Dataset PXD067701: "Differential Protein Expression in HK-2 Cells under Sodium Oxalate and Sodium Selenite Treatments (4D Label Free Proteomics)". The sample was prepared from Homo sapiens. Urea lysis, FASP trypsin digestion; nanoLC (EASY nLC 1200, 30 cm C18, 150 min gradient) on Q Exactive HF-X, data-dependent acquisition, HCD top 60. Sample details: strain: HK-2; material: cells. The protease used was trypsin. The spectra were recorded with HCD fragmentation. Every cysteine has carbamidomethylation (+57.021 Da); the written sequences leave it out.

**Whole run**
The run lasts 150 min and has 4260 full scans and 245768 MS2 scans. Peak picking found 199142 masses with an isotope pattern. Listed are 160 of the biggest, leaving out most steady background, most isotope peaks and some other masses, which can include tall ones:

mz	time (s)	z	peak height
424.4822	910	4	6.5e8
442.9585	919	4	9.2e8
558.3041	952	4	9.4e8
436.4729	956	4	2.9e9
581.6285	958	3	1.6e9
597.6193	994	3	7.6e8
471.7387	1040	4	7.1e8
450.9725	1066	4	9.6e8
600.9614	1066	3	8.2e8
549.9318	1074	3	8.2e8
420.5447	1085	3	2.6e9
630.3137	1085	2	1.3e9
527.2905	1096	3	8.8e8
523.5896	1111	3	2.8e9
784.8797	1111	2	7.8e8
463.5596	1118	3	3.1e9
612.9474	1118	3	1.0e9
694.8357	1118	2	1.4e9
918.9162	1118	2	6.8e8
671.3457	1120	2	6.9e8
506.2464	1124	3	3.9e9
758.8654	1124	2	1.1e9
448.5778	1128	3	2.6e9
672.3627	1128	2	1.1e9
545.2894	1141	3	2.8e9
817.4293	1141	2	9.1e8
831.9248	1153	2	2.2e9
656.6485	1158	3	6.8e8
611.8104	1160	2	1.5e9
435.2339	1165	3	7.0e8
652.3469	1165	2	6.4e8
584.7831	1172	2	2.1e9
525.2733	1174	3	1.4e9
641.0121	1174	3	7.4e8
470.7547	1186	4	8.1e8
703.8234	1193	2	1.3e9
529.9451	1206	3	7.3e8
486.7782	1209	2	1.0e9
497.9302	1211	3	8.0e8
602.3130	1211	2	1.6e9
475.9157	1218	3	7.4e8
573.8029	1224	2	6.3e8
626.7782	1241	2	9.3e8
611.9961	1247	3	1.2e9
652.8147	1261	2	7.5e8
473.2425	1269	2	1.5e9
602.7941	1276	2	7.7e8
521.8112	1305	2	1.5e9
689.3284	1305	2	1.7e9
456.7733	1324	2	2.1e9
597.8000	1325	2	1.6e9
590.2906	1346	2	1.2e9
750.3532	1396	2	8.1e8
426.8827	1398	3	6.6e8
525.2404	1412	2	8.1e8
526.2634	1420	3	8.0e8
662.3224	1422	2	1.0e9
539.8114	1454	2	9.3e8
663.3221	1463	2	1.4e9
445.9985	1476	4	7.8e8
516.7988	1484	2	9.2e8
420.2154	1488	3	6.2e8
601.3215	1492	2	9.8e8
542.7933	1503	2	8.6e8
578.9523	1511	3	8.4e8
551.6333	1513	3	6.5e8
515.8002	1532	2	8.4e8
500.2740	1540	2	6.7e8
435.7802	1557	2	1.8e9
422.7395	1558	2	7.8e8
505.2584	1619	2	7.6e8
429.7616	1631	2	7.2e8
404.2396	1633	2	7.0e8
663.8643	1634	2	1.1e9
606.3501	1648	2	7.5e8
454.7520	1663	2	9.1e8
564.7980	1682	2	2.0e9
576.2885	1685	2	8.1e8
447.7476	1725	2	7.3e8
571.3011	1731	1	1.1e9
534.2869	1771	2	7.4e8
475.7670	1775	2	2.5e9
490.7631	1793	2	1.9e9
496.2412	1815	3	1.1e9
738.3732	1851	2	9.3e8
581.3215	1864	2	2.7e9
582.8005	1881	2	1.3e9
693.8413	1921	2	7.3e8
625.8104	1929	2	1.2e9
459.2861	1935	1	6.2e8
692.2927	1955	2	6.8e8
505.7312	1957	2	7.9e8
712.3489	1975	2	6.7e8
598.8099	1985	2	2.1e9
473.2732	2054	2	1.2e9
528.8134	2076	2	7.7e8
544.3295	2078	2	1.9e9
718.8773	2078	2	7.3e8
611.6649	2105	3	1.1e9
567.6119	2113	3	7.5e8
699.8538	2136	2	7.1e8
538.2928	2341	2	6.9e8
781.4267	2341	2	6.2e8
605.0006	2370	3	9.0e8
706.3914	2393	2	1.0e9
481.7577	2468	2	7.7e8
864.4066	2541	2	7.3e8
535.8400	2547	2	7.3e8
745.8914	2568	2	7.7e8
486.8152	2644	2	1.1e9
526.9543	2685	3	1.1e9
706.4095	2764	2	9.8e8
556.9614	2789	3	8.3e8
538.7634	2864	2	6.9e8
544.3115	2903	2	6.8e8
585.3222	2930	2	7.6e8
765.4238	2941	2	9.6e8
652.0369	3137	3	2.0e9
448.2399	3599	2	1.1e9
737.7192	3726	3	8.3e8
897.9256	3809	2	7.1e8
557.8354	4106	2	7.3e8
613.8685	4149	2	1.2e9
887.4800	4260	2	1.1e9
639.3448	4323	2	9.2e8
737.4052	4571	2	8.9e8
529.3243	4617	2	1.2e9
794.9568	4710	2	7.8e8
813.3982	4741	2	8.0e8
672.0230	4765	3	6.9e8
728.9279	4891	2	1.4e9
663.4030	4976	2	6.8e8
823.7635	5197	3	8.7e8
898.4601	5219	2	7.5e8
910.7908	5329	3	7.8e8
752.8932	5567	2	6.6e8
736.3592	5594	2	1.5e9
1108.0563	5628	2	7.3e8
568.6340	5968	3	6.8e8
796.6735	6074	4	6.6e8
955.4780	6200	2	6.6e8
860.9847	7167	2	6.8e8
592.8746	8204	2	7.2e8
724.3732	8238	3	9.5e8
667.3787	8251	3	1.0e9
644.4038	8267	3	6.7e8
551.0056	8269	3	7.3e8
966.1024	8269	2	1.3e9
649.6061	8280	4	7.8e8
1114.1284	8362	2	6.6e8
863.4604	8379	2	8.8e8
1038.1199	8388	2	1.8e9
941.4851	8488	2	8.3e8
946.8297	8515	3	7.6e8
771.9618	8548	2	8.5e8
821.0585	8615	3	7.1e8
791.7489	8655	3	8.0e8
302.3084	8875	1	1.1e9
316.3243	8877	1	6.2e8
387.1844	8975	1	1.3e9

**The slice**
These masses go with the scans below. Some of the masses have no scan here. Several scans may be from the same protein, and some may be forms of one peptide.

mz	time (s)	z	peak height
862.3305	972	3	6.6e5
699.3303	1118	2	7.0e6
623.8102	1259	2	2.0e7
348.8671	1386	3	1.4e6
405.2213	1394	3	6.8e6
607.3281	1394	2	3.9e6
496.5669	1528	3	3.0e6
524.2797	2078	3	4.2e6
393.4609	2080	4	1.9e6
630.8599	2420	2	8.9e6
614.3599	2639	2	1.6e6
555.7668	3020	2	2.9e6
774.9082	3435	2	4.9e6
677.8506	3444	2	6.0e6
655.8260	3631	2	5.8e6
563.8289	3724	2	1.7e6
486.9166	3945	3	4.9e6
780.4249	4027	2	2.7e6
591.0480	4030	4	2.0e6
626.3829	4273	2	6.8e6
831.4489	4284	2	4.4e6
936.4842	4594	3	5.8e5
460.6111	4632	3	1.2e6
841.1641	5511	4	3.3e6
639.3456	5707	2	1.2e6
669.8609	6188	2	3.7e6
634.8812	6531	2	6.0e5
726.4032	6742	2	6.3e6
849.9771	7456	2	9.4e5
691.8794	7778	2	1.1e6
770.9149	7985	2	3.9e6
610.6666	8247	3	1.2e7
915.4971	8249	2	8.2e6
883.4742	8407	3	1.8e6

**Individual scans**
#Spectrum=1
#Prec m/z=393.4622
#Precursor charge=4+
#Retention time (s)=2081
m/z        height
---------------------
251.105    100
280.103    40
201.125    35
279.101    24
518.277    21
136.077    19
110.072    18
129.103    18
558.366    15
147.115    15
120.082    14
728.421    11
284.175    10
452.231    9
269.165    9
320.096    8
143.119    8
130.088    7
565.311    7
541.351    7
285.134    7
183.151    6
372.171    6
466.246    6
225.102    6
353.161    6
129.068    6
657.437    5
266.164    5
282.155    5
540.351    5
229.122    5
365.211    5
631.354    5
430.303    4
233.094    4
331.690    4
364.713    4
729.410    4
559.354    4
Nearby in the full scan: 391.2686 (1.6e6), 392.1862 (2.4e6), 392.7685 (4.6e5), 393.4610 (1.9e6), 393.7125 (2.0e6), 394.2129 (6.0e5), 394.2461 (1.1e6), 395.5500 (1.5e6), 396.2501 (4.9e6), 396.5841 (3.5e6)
Hits:
* DYLSHQVPISFHK (0.99)
Source protein: Beta-1,3-glucosyltransferase (B3GLCT, Q6Y288)
Peaks accounted for: a2+ at 251.11, internal-LS at 201.13, b2+ at 279.10, y4+ at 518.28, imm(Y) at 136.08, imm(H) at 110.07, y1-H2O+ at 129.10, y1+ at 147.12, imm(F) at 120.08, y6+ at 728.42, y2+ at 284.18, internal-SHQV at 452.23, y1-NH3+ at 130.09, internal-SFH at 372.17, internal-LSHQ at 466.25, internal-SH at 225.10, internal-SHQ at 353.16, y2-H2O+ at 266.16, y6++ at 364.71

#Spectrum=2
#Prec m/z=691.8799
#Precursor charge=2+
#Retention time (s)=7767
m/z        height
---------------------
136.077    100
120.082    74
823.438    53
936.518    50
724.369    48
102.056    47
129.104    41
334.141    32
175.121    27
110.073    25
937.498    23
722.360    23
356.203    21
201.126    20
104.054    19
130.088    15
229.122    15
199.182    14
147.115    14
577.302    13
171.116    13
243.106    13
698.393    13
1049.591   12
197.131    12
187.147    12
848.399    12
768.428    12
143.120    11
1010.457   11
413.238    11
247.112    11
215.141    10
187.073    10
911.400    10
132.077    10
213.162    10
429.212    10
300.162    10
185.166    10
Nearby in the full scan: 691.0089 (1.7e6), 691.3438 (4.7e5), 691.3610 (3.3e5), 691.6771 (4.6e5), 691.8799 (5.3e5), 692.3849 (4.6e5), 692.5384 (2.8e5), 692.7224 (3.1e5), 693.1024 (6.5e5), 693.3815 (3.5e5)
Hits:
* EGFLLVFSVTDR (0.99)
Source protein: Ras-related protein R-Ras2 (RRAS2, P62070)
Peaks accounted for: imm(F) at 120.08, y7+ at 823.44, y8+ at 936.52, y6+ at 724.37, a1+ at 102.06, b3+ at 334.14, y1+ at 175.12, internal-VT at 201.13, y5+ at 577.30, y9+ at 1049.59, b2+ at 187.07, internal-LV at 213.16, b4-H2O+ at 429.21, internal-LV-CO at 185.17

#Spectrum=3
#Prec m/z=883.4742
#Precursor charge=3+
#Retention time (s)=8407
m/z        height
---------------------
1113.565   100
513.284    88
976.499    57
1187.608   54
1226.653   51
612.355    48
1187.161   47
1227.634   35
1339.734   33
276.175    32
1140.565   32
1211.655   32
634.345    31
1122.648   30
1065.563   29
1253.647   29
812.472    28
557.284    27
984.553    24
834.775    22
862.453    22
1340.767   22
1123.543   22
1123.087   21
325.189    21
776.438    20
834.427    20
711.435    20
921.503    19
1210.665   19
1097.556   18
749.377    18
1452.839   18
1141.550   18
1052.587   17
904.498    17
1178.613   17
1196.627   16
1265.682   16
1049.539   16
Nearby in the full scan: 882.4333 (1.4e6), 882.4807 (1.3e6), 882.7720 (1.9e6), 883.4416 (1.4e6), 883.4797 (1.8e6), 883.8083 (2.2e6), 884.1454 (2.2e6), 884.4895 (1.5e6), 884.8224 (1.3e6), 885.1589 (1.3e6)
Hits:
* FKEDSSLELFLLIHNLDSQMLR (0.90)
Source protein: Origin recognition complex subunit 2 (ORC2, Q13416)
Peaks accounted for: y9+ at 1113.57, y8+ at 976.50, y10+ at 1226.65, y11+ at 1339.73, b2+ at 276.18, y5+ at 634.35, y9++ at 557.28, y7+ at 862.45, y15++ at 921.50, y6+ at 749.38, y12+ at 1452.84, y20-NH3++ at 1178.61, b9+ at 1049.54

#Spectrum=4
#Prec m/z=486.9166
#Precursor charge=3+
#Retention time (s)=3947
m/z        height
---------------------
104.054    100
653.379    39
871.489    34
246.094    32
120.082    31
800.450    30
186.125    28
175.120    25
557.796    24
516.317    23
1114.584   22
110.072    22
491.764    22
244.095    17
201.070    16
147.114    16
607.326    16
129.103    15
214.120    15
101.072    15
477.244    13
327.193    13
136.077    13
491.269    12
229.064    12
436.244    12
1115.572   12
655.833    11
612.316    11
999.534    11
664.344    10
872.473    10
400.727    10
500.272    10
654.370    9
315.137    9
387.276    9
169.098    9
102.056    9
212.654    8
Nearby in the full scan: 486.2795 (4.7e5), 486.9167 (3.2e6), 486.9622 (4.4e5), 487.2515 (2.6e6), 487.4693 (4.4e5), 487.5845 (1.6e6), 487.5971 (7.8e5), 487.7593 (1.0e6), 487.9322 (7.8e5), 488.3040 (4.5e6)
Hits:
* MNVDQAFHELVR (0.99)
Source protein: Ras-related protein R-Ras2 (RRAS2, P62070)
Peaks accounted for: imm(M) at 104.05, y5+ at 653.38, y7+ at 871.49, b2+ at 246.09, imm(F) at 120.08, y6+ at 800.45, internal-NV-CO at 186.13, y1+ at 175.12, y9++ at 557.80, y4+ at 516.32, y9+ at 1114.58, imm(H) at 110.07, y8-NH3++ at 491.76, internal-DQ at 244.10, y10++ at 607.33, internal-NV at 214.12, imm(Q) at 101.07, y5++ at 327.19, y8-H2O++ at 491.27, b2-NH3+ at 229.06, y7++ at 436.24, y11-NH3++ at 655.83, y8+ at 999.53, y11++ at 664.34, y6++ at 400.73, y8++ at 500.27, y3+ at 387.28, imm(E) at 102.06

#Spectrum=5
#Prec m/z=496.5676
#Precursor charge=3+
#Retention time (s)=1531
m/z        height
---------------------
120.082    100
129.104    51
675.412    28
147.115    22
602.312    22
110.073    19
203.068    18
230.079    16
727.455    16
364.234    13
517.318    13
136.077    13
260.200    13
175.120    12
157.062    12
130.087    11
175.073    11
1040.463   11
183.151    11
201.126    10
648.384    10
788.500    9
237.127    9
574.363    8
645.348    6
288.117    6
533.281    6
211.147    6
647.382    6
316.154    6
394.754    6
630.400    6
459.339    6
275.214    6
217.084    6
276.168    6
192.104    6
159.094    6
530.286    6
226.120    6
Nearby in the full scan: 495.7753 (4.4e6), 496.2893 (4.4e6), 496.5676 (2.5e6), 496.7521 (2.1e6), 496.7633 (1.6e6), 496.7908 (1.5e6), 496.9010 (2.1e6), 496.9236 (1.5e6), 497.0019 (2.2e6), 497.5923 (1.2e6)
Hits:
* FGDKPCCFTDLK (0.90)
Source protein: N-alpha-acetyltransferase 25, NatB auxiliary subunit (NAA25, Q14CX7)
Peaks accounted for: imm(F) at 120.08, y1-H2O+ at 129.10, y1+ at 147.12, y2+ at 260.20, y1-NH3+ at 130.09, y8+ at 1040.46

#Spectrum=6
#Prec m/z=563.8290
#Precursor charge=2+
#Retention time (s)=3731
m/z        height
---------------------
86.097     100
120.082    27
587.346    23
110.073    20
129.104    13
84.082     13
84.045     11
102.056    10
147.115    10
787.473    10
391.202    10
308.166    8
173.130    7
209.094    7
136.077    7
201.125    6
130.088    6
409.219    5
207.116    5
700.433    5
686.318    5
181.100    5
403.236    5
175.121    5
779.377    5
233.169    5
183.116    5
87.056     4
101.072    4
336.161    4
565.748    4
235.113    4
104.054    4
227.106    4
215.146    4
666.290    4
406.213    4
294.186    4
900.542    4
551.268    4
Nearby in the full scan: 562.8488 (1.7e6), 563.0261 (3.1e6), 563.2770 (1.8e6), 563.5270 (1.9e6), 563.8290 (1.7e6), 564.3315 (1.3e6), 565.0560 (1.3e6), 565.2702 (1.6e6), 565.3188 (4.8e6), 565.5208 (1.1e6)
Hits:
* EPLSLPELTK (0.90)
Source protein: Gem-associated protein 5 (GEMIN5, Q8TEQ6)
Peaks accounted for: imm(L/I) at 86.10, y5+ at 587.35, y1-H2O+ at 129.10, imm(K-NH3) at 84.08, imm(E-H2O) at 84.05, a1+ at 102.06, y1+ at 147.12, y7+ at 787.47, internal-LS-CO at 173.13, b2-H2O+ at 209.09, internal-LS at 201.13, y1-NH3+ at 130.09, y6+ at 700.43, internal-LS-H2O at 183.12, b2+ at 227.11

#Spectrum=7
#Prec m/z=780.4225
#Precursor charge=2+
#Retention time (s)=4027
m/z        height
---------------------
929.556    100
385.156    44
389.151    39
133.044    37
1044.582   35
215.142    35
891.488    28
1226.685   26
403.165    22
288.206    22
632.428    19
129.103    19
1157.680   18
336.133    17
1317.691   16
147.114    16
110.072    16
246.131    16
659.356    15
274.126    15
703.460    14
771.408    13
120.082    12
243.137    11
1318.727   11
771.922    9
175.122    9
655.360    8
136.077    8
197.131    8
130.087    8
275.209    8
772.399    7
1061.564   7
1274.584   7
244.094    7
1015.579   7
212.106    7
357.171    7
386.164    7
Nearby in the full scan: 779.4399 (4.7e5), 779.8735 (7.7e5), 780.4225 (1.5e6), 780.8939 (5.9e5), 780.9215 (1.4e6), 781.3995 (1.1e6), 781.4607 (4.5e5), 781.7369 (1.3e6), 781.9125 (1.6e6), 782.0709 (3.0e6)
Hits:
* EICLDPEAPFLKK (0.99)
Source protein: C-X-C motif chemokine 5 (CXCL5, P42830)
Peaks accounted for: y8+ at 929.56, b3-H2O+ at 385.16, internal-CLD at 389.15, imm(C(cam)) at 133.04, y9+ at 1044.58, a2+ at 215.14, b3+ at 403.17, y5+ at 632.43, y1-H2O+ at 129.10, y10+ at 1157.68, y11+ at 1317.69, y1+ at 147.11, internal-IC-CO at 246.13, y11++ at 659.36, internal-IC at 274.13, y6+ at 703.46, precursor-H2O++ at 771.41, imm(F) at 120.08, b2+ at 243.14, y1-NH3+ at 130.09, y2+ at 275.21

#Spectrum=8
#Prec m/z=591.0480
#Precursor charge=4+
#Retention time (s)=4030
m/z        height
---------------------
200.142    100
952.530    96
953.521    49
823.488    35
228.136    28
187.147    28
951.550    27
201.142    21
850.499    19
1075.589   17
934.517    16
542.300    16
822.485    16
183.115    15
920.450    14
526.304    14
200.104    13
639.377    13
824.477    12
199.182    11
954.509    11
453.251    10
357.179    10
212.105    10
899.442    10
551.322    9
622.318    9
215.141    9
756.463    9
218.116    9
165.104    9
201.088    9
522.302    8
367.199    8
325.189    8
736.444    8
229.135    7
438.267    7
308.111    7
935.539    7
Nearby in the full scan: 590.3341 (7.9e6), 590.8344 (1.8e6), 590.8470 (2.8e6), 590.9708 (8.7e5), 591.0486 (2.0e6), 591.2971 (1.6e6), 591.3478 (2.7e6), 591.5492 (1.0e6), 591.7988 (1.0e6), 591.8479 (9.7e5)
Hits:
* TIFCLTCSPHHEDLVAIGYK (0.60)
Source protein: Gem-associated protein 5 (GEMIN5, Q8TEQ6), if the peptide is right
Peaks accounted for: a2+ at 187.15, y16++ at 920.45, y5+ at 551.32, b2+ at 215.14, y3+ at 367.20

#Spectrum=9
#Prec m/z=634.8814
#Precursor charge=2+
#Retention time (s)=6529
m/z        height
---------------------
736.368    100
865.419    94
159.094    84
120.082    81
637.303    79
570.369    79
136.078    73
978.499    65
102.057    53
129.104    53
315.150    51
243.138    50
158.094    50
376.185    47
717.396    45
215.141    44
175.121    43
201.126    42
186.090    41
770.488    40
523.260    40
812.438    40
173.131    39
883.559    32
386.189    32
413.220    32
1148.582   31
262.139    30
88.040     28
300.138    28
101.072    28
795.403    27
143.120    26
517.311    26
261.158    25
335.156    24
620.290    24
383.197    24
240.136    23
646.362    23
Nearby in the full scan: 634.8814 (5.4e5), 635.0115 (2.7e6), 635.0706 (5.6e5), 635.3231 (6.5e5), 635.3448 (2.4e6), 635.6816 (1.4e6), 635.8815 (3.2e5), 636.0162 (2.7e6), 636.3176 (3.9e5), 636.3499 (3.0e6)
Hits:
* AGWALSIPLVNK (0.90)
Source protein: Beta-1,3-glucosyltransferase (B3GLCT, Q6Y288)
Peaks accounted for: imm(W) at 159.09, y5+ at 570.37, y1-H2O+ at 129.10, b3+ at 315.15, y7+ at 770.49, b4+ at 386.19, a2+ at 101.07, y2+ at 261.16

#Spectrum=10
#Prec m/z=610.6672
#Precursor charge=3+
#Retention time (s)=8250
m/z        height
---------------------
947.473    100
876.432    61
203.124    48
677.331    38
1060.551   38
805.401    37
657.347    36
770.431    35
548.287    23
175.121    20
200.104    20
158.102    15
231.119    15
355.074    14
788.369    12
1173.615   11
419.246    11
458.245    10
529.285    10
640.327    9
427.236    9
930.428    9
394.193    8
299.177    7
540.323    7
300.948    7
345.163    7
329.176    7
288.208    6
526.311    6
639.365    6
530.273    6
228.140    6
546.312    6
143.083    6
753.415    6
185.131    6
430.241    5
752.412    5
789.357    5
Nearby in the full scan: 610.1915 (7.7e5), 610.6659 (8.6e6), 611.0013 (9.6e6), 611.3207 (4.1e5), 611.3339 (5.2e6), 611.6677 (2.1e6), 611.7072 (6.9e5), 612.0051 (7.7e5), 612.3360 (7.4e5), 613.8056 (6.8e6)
Hits:
* MVGGIAQIIAAQEEMLR (0.99)
Source protein: Talin-1 (TLN1, Q9Y490)
Peaks accounted for: y8+ at 947.47, y7+ at 876.43, a2+ at 203.12, y5+ at 677.33, y9+ at 1060.55, y6+ at 805.40, b7+ at 657.35, b8+ at 770.43, y4+ at 548.29, y1+ at 175.12, internal-AQ at 200.10, b2+ at 231.12, y6-NH3+ at 788.37, y10+ at 1173.62, y3+ at 419.25, b5+ at 458.25, b6+ at 529.29, b7-NH3+ at 640.33, y8-NH3+ at 930.43, y6-H2O++ at 394.19, internal-GGIA at 299.18, b4+ at 345.16, y2+ at 288.21, y4-H2O+ at 530.27, internal-AA at 143.08, b8-NH3+ at 753.42, internal-IA at 185.13, b8-H2O+ at 752.41

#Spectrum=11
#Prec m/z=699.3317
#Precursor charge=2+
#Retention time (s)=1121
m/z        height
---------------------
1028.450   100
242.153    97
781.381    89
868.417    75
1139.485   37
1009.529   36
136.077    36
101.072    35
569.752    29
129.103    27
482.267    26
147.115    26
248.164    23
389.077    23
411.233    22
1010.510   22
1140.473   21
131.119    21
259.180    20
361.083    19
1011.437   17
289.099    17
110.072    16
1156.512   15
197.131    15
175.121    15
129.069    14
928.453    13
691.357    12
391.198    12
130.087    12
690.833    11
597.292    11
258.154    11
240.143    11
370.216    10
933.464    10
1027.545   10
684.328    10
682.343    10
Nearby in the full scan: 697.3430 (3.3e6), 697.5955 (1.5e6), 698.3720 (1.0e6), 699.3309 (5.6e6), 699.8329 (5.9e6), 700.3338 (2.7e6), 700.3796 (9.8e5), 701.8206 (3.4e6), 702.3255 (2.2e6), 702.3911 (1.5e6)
Hits:
* GALQCSPSDAYTK (0.99)
Source protein: Talin-1 (TLN1, Q9Y490)
Peaks accounted for: y9+ at 1028.45, b3+ at 242.15, y7+ at 781.38, y8+ at 868.42, y10-NH3+ at 1139.49, imm(Y) at 136.08, a2+ at 101.07, y10-H2O++ at 569.75, y1-H2O+ at 129.10, y4+ at 482.27, y1+ at 147.12, y2+ at 248.16, y3+ at 411.23, internal-QC at 289.10, y10+ at 1156.51, b2+ at 129.07, y7++ at 391.20, y1-NH3+ at 130.09, y5+ at 597.29, b4+ at 370.22, y6+ at 684.33

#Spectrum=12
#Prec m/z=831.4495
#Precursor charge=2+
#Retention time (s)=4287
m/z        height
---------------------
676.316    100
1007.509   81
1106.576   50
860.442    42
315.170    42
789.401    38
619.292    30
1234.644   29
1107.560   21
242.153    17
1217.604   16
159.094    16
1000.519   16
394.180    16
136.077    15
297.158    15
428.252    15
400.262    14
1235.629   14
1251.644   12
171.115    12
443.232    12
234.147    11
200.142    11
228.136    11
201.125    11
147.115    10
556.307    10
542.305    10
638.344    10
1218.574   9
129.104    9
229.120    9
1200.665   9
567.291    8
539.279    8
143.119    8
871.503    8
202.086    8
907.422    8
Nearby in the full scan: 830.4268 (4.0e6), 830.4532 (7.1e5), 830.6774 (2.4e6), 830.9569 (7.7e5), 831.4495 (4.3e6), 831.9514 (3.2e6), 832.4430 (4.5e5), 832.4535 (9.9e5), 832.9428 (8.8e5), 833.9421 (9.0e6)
Hits:
* ISNLQVFAIGPQCSK (0.99)
Source protein: C-X-C motif chemokine 5 (CXCL5, P42830)
Peaks accounted for: y6+ at 676.32, y9+ at 1007.51, y10+ at 1106.58, y8+ at 860.44, b3+ at 315.17, y7+ at 789.40, y5+ at 619.29, y11+ at 1234.64, internal-LQ at 242.15, y11-NH3+ at 1217.60, y3+ at 394.18, b3-H2O+ at 297.16, b4+ at 428.25, a4+ at 400.26, internal-IG at 171.12, internal-SNLQ at 443.23, y2+ at 234.15, internal-NL-CO at 200.14, internal-NL at 228.14, b2+ at 201.13, y1+ at 147.12, b5+ at 556.31, y1-H2O+ at 129.10, internal-IG-CO at 143.12, internal-SN at 202.09

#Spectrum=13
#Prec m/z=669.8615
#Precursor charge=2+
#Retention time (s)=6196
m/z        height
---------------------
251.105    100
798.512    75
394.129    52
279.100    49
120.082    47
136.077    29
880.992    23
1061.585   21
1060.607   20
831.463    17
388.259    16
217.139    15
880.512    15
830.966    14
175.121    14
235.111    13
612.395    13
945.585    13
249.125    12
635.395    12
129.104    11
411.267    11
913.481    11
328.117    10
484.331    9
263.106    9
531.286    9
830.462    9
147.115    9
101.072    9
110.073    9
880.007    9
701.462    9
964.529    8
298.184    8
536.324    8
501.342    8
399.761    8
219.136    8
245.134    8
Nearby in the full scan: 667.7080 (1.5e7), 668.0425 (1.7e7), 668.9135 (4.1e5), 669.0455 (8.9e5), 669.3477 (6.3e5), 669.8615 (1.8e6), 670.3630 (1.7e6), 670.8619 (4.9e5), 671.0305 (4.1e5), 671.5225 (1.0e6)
Hits:
* DYDFPSLILQK (0.99)
Source protein: MKI67 FHA domain-interacting nucleolar phosphoprotein (NIFK, Q9BYG3)
Peaks accounted for: a2+ at 251.11, y7+ at 798.51, b3+ at 394.13, b2+ at 279.10, imm(F) at 120.08, imm(Y) at 136.08, y9+ at 1060.61, y3+ at 388.26, internal-DF-CO at 235.11, y8+ at 945.59, y1-H2O+ at 129.10, internal-PSLI at 411.27, internal-DF at 263.11, y1+ at 147.12, imm(Q) at 101.07, y6+ at 701.46, y4+ at 501.34, y7++ at 399.76

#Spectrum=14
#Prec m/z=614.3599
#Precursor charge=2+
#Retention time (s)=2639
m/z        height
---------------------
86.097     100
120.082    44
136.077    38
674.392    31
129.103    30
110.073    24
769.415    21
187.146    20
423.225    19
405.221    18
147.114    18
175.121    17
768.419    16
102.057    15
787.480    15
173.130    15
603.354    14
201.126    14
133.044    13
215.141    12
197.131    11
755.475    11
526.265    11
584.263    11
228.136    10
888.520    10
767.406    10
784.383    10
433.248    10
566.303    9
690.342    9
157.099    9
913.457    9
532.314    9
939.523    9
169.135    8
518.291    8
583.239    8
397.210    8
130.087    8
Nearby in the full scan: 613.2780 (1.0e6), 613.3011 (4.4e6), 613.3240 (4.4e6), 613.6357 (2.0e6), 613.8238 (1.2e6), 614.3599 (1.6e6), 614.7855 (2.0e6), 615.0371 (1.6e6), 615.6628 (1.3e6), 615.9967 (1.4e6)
Hits:
* EPLTLAAVGAASK (0.99)
Source protein: Talin-1 (TLN1, Q9Y490)
Peaks accounted for: imm(L/I) at 86.10, y8+ at 674.39, y1-H2O+ at 129.10, b4-H2O+ at 423.23, y1+ at 147.11, a1+ at 102.06, y9+ at 787.48, y7+ at 603.35, internal-AVG at 228.14, y10+ at 888.52, y5+ at 433.25, y6+ at 532.31, y1-NH3+ at 130.09

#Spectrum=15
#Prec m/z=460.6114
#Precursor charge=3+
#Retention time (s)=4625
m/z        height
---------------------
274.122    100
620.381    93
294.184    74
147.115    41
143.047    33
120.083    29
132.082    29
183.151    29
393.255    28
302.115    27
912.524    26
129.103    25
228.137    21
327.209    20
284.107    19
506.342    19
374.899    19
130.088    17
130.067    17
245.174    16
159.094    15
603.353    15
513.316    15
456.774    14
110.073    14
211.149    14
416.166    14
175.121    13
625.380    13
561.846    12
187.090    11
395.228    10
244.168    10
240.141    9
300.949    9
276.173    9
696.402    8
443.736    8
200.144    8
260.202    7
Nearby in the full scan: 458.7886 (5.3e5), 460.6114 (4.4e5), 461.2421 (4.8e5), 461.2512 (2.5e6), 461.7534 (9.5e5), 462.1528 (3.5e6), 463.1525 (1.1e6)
Hits:
* GSLPLSSLTHVLR (0.80)
Source protein: Origin recognition complex subunit 2 (ORC2, Q13416), if the peptide is right
Peaks accounted for: y8+ at 912.52, y10+++ at 374.90, b12++ at 603.35, y9++ at 513.32, y8++ at 456.77, imm(H) at 110.07, y1+ at 175.12, y5+ at 625.38, y10++ at 561.85, b3-H2O+ at 240.14

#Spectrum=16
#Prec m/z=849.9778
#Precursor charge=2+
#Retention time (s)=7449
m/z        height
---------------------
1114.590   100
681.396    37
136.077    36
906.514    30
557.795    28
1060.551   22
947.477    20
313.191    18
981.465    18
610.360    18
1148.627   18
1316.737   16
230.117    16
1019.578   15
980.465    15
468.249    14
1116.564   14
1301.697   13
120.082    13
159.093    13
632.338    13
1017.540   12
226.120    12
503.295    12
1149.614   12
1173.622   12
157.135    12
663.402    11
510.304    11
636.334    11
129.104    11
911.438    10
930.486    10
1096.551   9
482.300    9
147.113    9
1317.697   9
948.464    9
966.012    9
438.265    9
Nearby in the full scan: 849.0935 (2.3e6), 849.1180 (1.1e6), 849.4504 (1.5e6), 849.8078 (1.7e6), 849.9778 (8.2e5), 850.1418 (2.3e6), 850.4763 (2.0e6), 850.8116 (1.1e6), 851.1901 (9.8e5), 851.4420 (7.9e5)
Against scan 10, the neutral mass is about 131.04 Da lighter. The peaks in common include scan 10's y8+, y9+ and y10+.
Hits:
* VGGIAQIIAAQEEMLR (0.75)
Source protein: Talin-1 (TLN1, Q9Y490), if the peptide is right
Peaks accounted for: y9+ at 1060.55, y8+ at 947.48, y11+ at 1301.70, y10+ at 1173.62, a2+ at 129.10

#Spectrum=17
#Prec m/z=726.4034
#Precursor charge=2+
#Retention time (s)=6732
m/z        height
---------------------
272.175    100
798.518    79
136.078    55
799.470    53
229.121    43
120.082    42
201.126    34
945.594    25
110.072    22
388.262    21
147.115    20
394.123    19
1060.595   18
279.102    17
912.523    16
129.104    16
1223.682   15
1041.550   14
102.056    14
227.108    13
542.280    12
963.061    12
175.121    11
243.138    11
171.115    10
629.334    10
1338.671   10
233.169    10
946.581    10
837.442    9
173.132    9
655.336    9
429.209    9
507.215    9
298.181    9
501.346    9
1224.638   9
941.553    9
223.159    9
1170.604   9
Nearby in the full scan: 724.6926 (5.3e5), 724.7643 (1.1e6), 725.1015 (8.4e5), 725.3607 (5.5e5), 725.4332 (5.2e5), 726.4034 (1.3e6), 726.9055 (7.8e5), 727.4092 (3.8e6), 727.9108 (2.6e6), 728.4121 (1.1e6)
Compared with scan 13, the neutral mass is about 113.08 Da heavier. Shared peaks include that scan's y1+, y3+, y4+, y7+ and y8+. Moved by the same mass: that scan's b3+ to 507.22 (b4+ here).
Hits:
* IDYDFPSLILQK (0.99)
Source protein: MKI67 FHA domain-interacting nucleolar phosphoprotein (NIFK, Q9BYG3)
Peaks accounted for: y7+ at 798.52, imm(Y) at 136.08, b2+ at 229.12, imm(F) at 120.08, a2+ at 201.13, y8+ at 945.59, y3+ at 388.26, y1+ at 147.12, internal-DY at 279.10, y1-H2O+ at 129.10, y10+ at 1223.68, b4+ at 507.22, internal-PSL at 298.18, y4+ at 501.35

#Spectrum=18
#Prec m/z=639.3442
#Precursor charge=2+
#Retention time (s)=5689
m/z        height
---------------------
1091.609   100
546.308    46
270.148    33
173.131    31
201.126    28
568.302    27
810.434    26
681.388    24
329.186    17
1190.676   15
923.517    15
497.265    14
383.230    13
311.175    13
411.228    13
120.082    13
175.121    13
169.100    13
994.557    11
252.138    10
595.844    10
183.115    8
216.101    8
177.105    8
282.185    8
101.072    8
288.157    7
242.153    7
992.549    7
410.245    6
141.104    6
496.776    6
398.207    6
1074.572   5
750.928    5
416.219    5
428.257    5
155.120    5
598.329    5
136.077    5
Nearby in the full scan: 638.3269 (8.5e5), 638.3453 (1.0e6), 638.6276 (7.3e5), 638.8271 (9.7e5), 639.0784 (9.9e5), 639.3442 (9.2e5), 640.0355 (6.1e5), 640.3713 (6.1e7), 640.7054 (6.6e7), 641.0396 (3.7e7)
Hits: no confident match

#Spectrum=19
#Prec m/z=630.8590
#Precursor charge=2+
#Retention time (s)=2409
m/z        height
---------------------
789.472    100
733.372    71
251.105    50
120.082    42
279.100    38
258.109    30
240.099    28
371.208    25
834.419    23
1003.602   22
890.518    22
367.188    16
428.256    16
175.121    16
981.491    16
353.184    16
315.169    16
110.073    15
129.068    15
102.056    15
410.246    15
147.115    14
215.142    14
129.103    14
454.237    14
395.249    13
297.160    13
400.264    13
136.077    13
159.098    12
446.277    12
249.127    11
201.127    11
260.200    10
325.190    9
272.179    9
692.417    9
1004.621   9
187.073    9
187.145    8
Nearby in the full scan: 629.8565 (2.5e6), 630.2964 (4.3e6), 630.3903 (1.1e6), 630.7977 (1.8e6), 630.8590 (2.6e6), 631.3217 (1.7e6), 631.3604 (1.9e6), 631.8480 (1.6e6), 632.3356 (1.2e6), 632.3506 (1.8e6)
Hits:
* EQLTPGVVYVR (0.99)
Source protein: MKI67 FHA domain-interacting nucleolar phosphoprotein (NIFK, Q9BYG3)
Peaks accounted for: y7+ at 789.47, b2+ at 258.11, b2-H2O+ at 240.10, y9+ at 1003.60, y8+ at 890.52, y1+ at 175.12, b3-H2O+ at 353.18, a1+ at 102.06, b4-H2O+ at 454.24, imm(Y) at 136.08, y6+ at 692.42

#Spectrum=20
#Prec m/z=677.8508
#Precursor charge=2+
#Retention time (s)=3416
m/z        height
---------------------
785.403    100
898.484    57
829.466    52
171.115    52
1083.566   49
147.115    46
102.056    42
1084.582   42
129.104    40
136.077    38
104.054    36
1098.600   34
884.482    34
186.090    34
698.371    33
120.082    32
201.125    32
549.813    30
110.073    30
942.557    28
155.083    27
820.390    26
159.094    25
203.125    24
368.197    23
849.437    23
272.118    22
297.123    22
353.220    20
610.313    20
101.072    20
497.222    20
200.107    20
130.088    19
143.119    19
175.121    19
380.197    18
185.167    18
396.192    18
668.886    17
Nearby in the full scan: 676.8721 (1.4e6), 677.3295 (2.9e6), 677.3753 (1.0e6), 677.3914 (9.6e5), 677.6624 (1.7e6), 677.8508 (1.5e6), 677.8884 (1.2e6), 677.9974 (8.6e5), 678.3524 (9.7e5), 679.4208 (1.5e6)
Hits:
* DGVGQISGFYVGR (0.90)
Source protein: Ferroptosis suppressor protein 1 (AIFM2, Q9BRQ8)
Peaks accounted for: y7+ at 785.40, y8+ at 898.48, y10+ at 1083.57, imm(Y) at 136.08, y6+ at 698.37, imm(F) at 120.08, imm(Q) at 101.07, y1+ at 175.12

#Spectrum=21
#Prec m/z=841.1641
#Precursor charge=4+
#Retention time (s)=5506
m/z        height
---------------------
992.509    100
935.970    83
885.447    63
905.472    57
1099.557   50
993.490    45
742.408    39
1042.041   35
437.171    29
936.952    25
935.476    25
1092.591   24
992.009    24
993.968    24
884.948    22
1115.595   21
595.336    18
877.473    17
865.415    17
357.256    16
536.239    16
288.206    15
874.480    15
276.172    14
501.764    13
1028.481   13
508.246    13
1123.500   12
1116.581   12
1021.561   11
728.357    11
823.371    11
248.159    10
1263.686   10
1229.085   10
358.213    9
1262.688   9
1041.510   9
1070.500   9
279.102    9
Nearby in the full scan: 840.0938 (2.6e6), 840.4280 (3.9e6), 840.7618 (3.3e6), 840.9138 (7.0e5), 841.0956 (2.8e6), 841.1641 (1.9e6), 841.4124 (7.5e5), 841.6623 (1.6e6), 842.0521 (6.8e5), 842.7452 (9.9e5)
Hits: unassigned

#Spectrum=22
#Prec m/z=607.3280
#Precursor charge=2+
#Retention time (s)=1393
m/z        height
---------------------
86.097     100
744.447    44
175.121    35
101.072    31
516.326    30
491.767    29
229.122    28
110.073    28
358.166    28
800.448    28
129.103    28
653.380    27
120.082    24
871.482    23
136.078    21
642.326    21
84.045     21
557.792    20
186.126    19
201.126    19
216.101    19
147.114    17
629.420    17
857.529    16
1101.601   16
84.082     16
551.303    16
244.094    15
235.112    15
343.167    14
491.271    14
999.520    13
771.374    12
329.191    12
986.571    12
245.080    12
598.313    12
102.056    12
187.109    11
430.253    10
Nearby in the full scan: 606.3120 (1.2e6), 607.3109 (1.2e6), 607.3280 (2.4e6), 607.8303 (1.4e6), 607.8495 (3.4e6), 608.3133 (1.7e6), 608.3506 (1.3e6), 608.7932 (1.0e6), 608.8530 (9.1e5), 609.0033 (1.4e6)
Compared with scan 4, the neutral mass is about 245.09 Da lighter. Recurring here: scan 4's y1+, y4+, y5+, y6+, y7+ and y9++.
Hits:
* VDQAFHELVR (0.99)
Source protein: Ras-related protein R-Ras2 (RRAS2, P62070)
Peaks accounted for: imm(L/I) at 86.10, y1+ at 175.12, imm(Q) at 101.07, y4+ at 516.33, y8-NH3++ at 491.77, imm(H) at 110.07, y6+ at 800.45, y5+ at 653.38, imm(F) at 120.08, y7+ at 871.48, imm(E-H2O) at 84.05, y9++ at 557.79, internal-DQ-CO at 216.10, internal-DQ at 244.09, b3+ at 343.17, y8-H2O++ at 491.27, precursor-H2O++ at 598.31, imm(E) at 102.06, a2+ at 187.11

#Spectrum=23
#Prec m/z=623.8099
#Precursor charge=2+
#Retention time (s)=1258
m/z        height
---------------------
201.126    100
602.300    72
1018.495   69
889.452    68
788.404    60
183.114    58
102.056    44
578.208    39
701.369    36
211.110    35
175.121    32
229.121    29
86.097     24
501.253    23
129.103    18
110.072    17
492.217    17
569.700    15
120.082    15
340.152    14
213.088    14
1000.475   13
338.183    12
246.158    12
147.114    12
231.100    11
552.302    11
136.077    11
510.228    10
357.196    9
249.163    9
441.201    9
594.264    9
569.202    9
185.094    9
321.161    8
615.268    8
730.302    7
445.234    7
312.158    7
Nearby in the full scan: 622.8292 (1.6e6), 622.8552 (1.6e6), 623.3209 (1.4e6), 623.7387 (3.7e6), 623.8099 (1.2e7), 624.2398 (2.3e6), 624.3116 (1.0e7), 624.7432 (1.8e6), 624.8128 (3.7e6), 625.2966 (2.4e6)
Hits:
* EVETSVTYYR (0.99)
Source protein: Cytochrome b5 type B (CYB5B, O43169)
Peaks accounted for: a2+ at 201.13, y4+ at 602.30, y8+ at 1018.50, y7+ at 889.45, y6+ at 788.40, a1+ at 102.06, y5+ at 701.37, b2-H2O+ at 211.11, y1+ at 175.12, b2+ at 229.12, y3+ at 501.25, b3-H2O+ at 340.15, internal-ET-H2O at 213.09, y2+ at 338.18, internal-ET at 231.10, imm(Y) at 136.08, b4-H2O+ at 441.20, y2-NH3+ at 321.16, y7++ at 445.23

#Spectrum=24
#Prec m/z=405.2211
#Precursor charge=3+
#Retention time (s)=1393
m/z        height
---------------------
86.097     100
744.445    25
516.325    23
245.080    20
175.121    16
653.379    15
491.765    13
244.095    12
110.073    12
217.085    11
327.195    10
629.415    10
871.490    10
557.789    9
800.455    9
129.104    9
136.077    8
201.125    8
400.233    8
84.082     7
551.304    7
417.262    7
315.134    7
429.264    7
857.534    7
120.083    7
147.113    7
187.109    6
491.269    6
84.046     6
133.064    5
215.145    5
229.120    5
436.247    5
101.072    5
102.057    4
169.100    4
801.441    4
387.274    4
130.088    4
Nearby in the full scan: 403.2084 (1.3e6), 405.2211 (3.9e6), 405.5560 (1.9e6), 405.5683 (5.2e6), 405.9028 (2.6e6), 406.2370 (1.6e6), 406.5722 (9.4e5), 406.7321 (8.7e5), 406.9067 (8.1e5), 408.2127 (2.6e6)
The same neutral mass as scan 22, at another charge and at about the same time. Shared peaks include scan 22's y1+, y4+, y5+, y6+, y7+ and y9++.
Hits:
* VDQAFHELVR (0.99)
Source protein: Ras-related protein R-Ras2 (RRAS2, P62070)
Peaks accounted for: imm(L/I) at 86.10, y4+ at 516.33, y1+ at 175.12, y5+ at 653.38, y8-NH3++ at 491.77, internal-DQ at 244.10, imm(H) at 110.07, y5++ at 327.20, y7+ at 871.49, y9++ at 557.79, y6+ at 800.46, internal-DQA at 315.13, imm(F) at 120.08, a2+ at 187.11, y8-H2O++ at 491.27, imm(E-H2O) at 84.05, y7++ at 436.25, imm(Q) at 101.07, imm(E) at 102.06, y3+ at 387.27

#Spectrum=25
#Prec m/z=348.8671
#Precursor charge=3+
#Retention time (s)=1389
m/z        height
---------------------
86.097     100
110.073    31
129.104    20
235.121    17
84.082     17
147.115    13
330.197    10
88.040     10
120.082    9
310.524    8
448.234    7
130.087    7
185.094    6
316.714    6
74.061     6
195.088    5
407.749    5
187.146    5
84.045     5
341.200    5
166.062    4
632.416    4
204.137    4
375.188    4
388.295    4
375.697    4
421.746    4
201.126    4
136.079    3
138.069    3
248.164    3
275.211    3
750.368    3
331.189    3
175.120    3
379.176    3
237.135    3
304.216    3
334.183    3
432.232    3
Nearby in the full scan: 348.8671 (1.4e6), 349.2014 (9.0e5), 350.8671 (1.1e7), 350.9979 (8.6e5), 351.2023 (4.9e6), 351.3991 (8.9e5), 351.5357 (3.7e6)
Relative to scan 7, the neutral mass is about 515.25 Da lighter. Recurring here: scan 7's y1+, y2+ and y5+.
Hits:
* DPEAPFLKK (0.95)
Source protein: C-X-C motif chemokine 5 (CXCL5, P42830) (or a close relative)
Peaks accounted for: imm(L/I) at 86.10, y1-H2O+ at 129.10, imm(K-NH3) at 84.08, y1+ at 147.12, a1+ at 88.04, imm(F) at 120.08, y8+++ at 310.52, y1-NH3+ at 130.09, a2+ at 185.09, y5++ at 316.71, y1++ at 74.06, y7-H2O++ at 407.75, imm(E-H2O) at 84.05, y5+ at 632.42, y3+ at 388.30, y2+ at 275.21

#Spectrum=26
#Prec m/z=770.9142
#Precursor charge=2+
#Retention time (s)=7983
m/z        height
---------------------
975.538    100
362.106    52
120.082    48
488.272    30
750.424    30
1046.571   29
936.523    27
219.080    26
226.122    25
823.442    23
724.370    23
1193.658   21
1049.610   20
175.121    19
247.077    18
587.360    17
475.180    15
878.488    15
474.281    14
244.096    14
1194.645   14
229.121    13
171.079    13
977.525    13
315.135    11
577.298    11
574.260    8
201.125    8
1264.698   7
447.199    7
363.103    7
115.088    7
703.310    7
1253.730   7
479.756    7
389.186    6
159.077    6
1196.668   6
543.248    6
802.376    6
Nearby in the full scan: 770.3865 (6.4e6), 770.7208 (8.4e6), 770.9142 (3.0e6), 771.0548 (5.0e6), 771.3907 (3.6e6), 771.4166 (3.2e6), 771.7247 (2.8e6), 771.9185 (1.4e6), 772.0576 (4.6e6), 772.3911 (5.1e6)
Relative to scan 2, this peptide measures about 158.07 Da heavier. Recurring here: scan 2's y1+, y5+, y6+, y7+, y8+ and y9+.
Hits:
* TGEGFLLVFSVTDR (0.99)
Source protein: Ras-related protein R-Ras2 (RRAS2, P62070)
Peaks accounted for: imm(F) at 120.08, y8+ at 936.52, y7+ at 823.44, y6+ at 724.37, y9+ at 1049.61, y1+ at 175.12, internal-GEG at 244.10, y5+ at 577.30, b2+ at 159.08, y10+ at 1196.67
Looks chimeric with: DMDLVEVNEAFAPQYLAVER (3+), giving b2+ at 247.08, b3+ at 362.11, b5+ at 574.26, y5+ at 587.36, y6+ at 750.42, b7+ at 802.38, y8+ at 975.54, y9+ at 1046.57

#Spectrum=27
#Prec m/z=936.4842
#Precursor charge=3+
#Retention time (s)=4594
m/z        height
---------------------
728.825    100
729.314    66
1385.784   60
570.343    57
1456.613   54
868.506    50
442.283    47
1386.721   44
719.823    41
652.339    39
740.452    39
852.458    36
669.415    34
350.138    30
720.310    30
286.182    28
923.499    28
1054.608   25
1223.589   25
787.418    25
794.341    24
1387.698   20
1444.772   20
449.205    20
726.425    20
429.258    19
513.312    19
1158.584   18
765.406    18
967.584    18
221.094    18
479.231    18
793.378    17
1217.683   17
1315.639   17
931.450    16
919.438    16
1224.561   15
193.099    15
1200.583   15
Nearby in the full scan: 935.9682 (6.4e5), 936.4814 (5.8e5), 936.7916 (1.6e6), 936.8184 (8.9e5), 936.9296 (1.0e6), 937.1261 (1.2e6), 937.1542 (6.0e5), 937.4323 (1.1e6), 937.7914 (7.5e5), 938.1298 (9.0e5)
Hits:
* ALGEAASFSNASSASAPAYSVQAVGAPGLR (0.90)
Source protein: Vacuolar fusion protein MON1 homolog B (MON1B, Q7L1V2)
Peaks accounted for: y14+ at 1385.78, y6+ at 570.34, y9+ at 868.51, y4+ at 442.28, y8+ at 740.45, y7+ at 669.42, y11+ at 1054.61, y5+ at 513.31, y10+ at 967.58, y12+ at 1217.68

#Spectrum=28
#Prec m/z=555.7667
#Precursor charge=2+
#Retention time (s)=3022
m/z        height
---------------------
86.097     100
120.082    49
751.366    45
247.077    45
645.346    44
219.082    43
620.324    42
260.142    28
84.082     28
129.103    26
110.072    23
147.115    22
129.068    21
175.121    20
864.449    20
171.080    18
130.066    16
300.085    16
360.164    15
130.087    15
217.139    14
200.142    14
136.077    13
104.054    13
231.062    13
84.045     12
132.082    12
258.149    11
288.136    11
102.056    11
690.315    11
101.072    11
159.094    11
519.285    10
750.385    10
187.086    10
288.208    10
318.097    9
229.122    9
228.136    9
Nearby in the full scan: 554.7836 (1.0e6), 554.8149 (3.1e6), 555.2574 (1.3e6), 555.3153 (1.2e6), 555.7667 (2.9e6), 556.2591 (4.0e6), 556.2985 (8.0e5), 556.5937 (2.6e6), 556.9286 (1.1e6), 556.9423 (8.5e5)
Hits:
* DMLMTICAR (0.99)
Source protein: Talin-1 (TLN1, Q9Y490)
Peaks accounted for: imm(L/I) at 86.10, y6+ at 751.37, b2+ at 247.08, a2+ at 219.08, y5+ at 620.32, y4++ at 260.14, y1+ at 175.12, y7+ at 864.45, b3+ at 360.16, imm(M) at 104.05, y4+ at 519.29

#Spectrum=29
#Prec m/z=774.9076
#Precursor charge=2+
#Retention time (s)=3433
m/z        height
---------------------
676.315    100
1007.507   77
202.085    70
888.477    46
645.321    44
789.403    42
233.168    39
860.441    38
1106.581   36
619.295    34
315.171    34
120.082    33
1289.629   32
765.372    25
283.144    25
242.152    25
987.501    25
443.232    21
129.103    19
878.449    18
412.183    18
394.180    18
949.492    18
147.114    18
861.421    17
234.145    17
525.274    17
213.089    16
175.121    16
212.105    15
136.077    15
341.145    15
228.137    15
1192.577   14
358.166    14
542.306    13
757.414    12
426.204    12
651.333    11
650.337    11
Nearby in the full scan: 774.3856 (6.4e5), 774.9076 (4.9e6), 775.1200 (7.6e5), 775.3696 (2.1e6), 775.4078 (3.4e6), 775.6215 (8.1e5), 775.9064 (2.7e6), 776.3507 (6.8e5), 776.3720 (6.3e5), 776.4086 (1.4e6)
Against scan 12, the neutral mass is about 113.08 Da lighter. Shared peaks include that scan's y2+, y3+, y5+, y6+, y7+, y8+, y9+ and y10+. Moved by the same mass: scan 12's b3+ to 202.09 (b2+ here), b4+ to 315.17 (b3+ here), b5+ to 443.23 (b4+ here).
Hits:
* SNLQVFAIGPQCSK (0.99)
Source protein: C-X-C motif chemokine 5 (CXCL5, P42830)
Peaks accounted for: y6+ at 676.32, y9+ at 1007.51, b2+ at 202.09, y7+ at 789.40, y8+ at 860.44, y10+ at 1106.58, y5+ at 619.30, b3+ at 315.17, imm(F) at 120.08, internal-GPQ at 283.14, internal-LQ at 242.15, b4+ at 443.23, y1-H2O+ at 129.10, y3+ at 394.18, y1+ at 147.11, y2+ at 234.15, b5-NH3+ at 525.27, internal-NL at 228.14, b5+ at 542.31, b4-NH3+ at 426.20

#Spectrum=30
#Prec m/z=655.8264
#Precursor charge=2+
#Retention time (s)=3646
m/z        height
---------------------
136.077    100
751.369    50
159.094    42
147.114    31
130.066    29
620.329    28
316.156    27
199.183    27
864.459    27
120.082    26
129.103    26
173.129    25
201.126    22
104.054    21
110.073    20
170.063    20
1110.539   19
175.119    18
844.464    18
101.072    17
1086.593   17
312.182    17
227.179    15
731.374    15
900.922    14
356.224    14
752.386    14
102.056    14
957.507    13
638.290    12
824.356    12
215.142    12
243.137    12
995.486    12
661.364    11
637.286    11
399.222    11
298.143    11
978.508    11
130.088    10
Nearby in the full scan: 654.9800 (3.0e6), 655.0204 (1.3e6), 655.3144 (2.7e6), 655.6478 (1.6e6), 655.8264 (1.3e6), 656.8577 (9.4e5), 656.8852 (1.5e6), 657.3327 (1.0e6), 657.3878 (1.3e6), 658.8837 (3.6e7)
Compared with scan 28, this peptide measures about 200.12 Da heavier. The peaks in common include scan 28's y1+, y5+, y6+ and y7+.
Hits:
* VTDMLMTICAR (0.99)
Source protein: Talin-1 (TLN1, Q9Y490)
Peaks accounted for: y6+ at 751.37, y5+ at 620.33, b3+ at 316.16, y7+ at 864.46, a2+ at 173.13, b2+ at 201.13, imm(M) at 104.05, y9+ at 1110.54, y1+ at 175.12, y8+ at 995.49, b3-H2O+ at 298.14

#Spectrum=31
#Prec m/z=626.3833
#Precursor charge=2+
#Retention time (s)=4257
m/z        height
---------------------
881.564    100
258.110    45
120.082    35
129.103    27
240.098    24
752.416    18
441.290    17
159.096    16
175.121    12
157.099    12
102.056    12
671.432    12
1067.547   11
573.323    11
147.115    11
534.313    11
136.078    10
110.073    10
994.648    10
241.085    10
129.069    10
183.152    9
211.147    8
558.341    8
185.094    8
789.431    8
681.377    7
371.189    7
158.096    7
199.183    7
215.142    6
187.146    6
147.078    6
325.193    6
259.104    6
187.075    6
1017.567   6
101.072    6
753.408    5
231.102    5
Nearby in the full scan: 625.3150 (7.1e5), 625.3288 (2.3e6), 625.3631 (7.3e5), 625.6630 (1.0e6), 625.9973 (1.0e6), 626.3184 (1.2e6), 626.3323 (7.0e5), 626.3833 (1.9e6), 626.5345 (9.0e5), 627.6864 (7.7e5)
Hits:
* EQIPLLVQGVR (0.99)
Source protein: Talin-1 (TLN1, Q9Y490)
Peaks accounted for: y8+ at 881.56, b2+ at 258.11, internal-GV-CO at 129.10, b2-H2O+ at 240.10, y8++ at 441.29, y1+ at 175.12, internal-GV at 157.10, a1+ at 102.06, y6+ at 671.43, y9+ at 994.65, b2-NH3+ at 241.09, internal-IP-CO at 183.15, internal-IP at 211.15, y5+ at 558.34, y1-NH3+ at 158.10, imm(Q) at 101.07

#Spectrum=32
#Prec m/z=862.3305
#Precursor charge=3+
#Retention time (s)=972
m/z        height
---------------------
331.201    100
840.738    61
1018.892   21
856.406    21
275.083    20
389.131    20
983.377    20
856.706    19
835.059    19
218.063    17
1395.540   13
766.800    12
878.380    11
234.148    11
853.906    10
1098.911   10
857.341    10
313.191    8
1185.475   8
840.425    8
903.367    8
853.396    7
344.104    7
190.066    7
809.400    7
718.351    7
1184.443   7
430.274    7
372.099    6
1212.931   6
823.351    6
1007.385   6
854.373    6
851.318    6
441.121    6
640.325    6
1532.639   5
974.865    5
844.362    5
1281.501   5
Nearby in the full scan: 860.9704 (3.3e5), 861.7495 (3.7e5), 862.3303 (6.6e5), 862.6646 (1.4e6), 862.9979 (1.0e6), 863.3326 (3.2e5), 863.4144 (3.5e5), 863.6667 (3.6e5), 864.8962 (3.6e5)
Hits:
* CGGNCACCLHNCNECQCVPSK (0.99)
Source protein: Platelet-derived growth factor C (PDGFC, Q9NRA1)
Peaks accounted for: y3+ at 331.20, y16++ at 1018.89, b3+ at 275.08, b4+ at 389.13, y15++ at 983.38, b2+ at 218.06, y11+ at 1395.54, y12++ at 766.80, y7+ at 878.38, y2+ at 234.15, y17++ at 1098.91, y3-H2O+ at 313.19, y14++ at 903.37, a2+ at 190.07, y6+ at 718.35, y19++ at 1184.44, y4+ at 430.27, b4-NH3+ at 372.10, y13++ at 823.35, y15-NH3++ at 974.87, y10+ at 1281.50

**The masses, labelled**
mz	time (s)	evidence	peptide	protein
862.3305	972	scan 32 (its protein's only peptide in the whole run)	CGGNCACCLHNCNECQCVPSK	PDGFC (rests on one peptide)
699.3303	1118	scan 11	GALQCSPSDAYTK	TLN1
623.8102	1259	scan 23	EVETSVTYYR	CYB5B
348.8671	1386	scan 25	DPEAPFLKK	CXCL5 (or a close relative)
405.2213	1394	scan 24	VDQAFHELVR	RRAS2
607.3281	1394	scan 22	VDQAFHELVR	RRAS2
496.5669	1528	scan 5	FGDKPCCFTDLK	NAA25
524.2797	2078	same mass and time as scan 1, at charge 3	DYLSHQVPISFHK	B3GLCT
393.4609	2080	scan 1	DYLSHQVPISFHK	B3GLCT
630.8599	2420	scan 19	EQLTPGVVYVR	NIFK
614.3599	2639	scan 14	EPLTLAAVGAASK	TLN1
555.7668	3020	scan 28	DMLMTICAR	TLN1
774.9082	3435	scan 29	SNLQVFAIGPQCSK	CXCL5
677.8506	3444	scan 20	DGVGQISGFYVGR	AIFM2
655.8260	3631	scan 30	VTDMLMTICAR	TLN1
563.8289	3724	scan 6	EPLSLPELTK	GEMIN5
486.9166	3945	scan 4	MNVDQAFHELVR	RRAS2
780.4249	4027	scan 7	EICLDPEAPFLKK	CXCL5
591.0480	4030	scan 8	TIFCLTCSPHHEDLVAIGYK (uncertain)	GEMIN5, if the peptide is right
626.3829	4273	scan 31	EQIPLLVQGVR	TLN1
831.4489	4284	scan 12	ISNLQVFAIGPQCSK	CXCL5
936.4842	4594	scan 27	ALGEAASFSNASSASAPAYSVQAVGAPGLR	MON1B
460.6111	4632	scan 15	GSLPLSSLTHVLR (uncertain)	ORC2, if the peptide is right
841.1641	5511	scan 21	unknown	-
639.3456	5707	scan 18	unknown	-
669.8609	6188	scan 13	DYDFPSLILQK	NIFK
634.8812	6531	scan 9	AGWALSIPLVNK	B3GLCT
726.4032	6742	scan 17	IDYDFPSLILQK	NIFK
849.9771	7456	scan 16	VGGIAQIIAAQEEMLR (uncertain)	TLN1, if the peptide is right
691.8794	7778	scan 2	EGFLLVFSVTDR	RRAS2
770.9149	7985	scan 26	TGEGFLLVFSVTDR	RRAS2
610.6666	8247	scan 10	MVGGIAQIIAAQEEMLR	TLN1
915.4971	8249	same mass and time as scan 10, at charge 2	MVGGIAQIIAAQEEMLR	TLN1
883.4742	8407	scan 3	FKEDSSLELFLLIHNLDSQMLR	ORC2

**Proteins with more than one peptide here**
- Scans 1 and 9: 2 peptides of Beta-1,3-glucosyltransferase (B3GLCT, Q6Y288). These scans cover residues 188-199 and 452-464 of its 498 residues.
- Scans 2, 4, 22, 24 and 26: 4 peptides of Ras-related protein R-Ras2 (RRAS2, P62070). These scans cover residues 85-98 and 162-173 of its 204 residues.
- Scans 7, 12, 25 and 29: 4 peptides of C-X-C motif chemokine 5 (CXCL5, P42830). These scans cover residues 63-77 and 89-101 of its 114 residues. 1 of the peptides could also come from a close relative.
- Scans 10, 11, 14, 28, 30 and 31: 6 peptides of Talin-1 (TLN1, Q9Y490). These scans cover residues 108-118, 961-971, 1739-1751, 1935-1947 and 2494-2510 of its 2541 residues. Scan 16 may belong here too.
- Scans 13, 17 and 19: 3 peptides of MKI67 FHA domain-interacting nucleolar phosphoprotein (NIFK, Q9BYG3). These scans cover residues 40-50 and 181-192 of its 293 residues.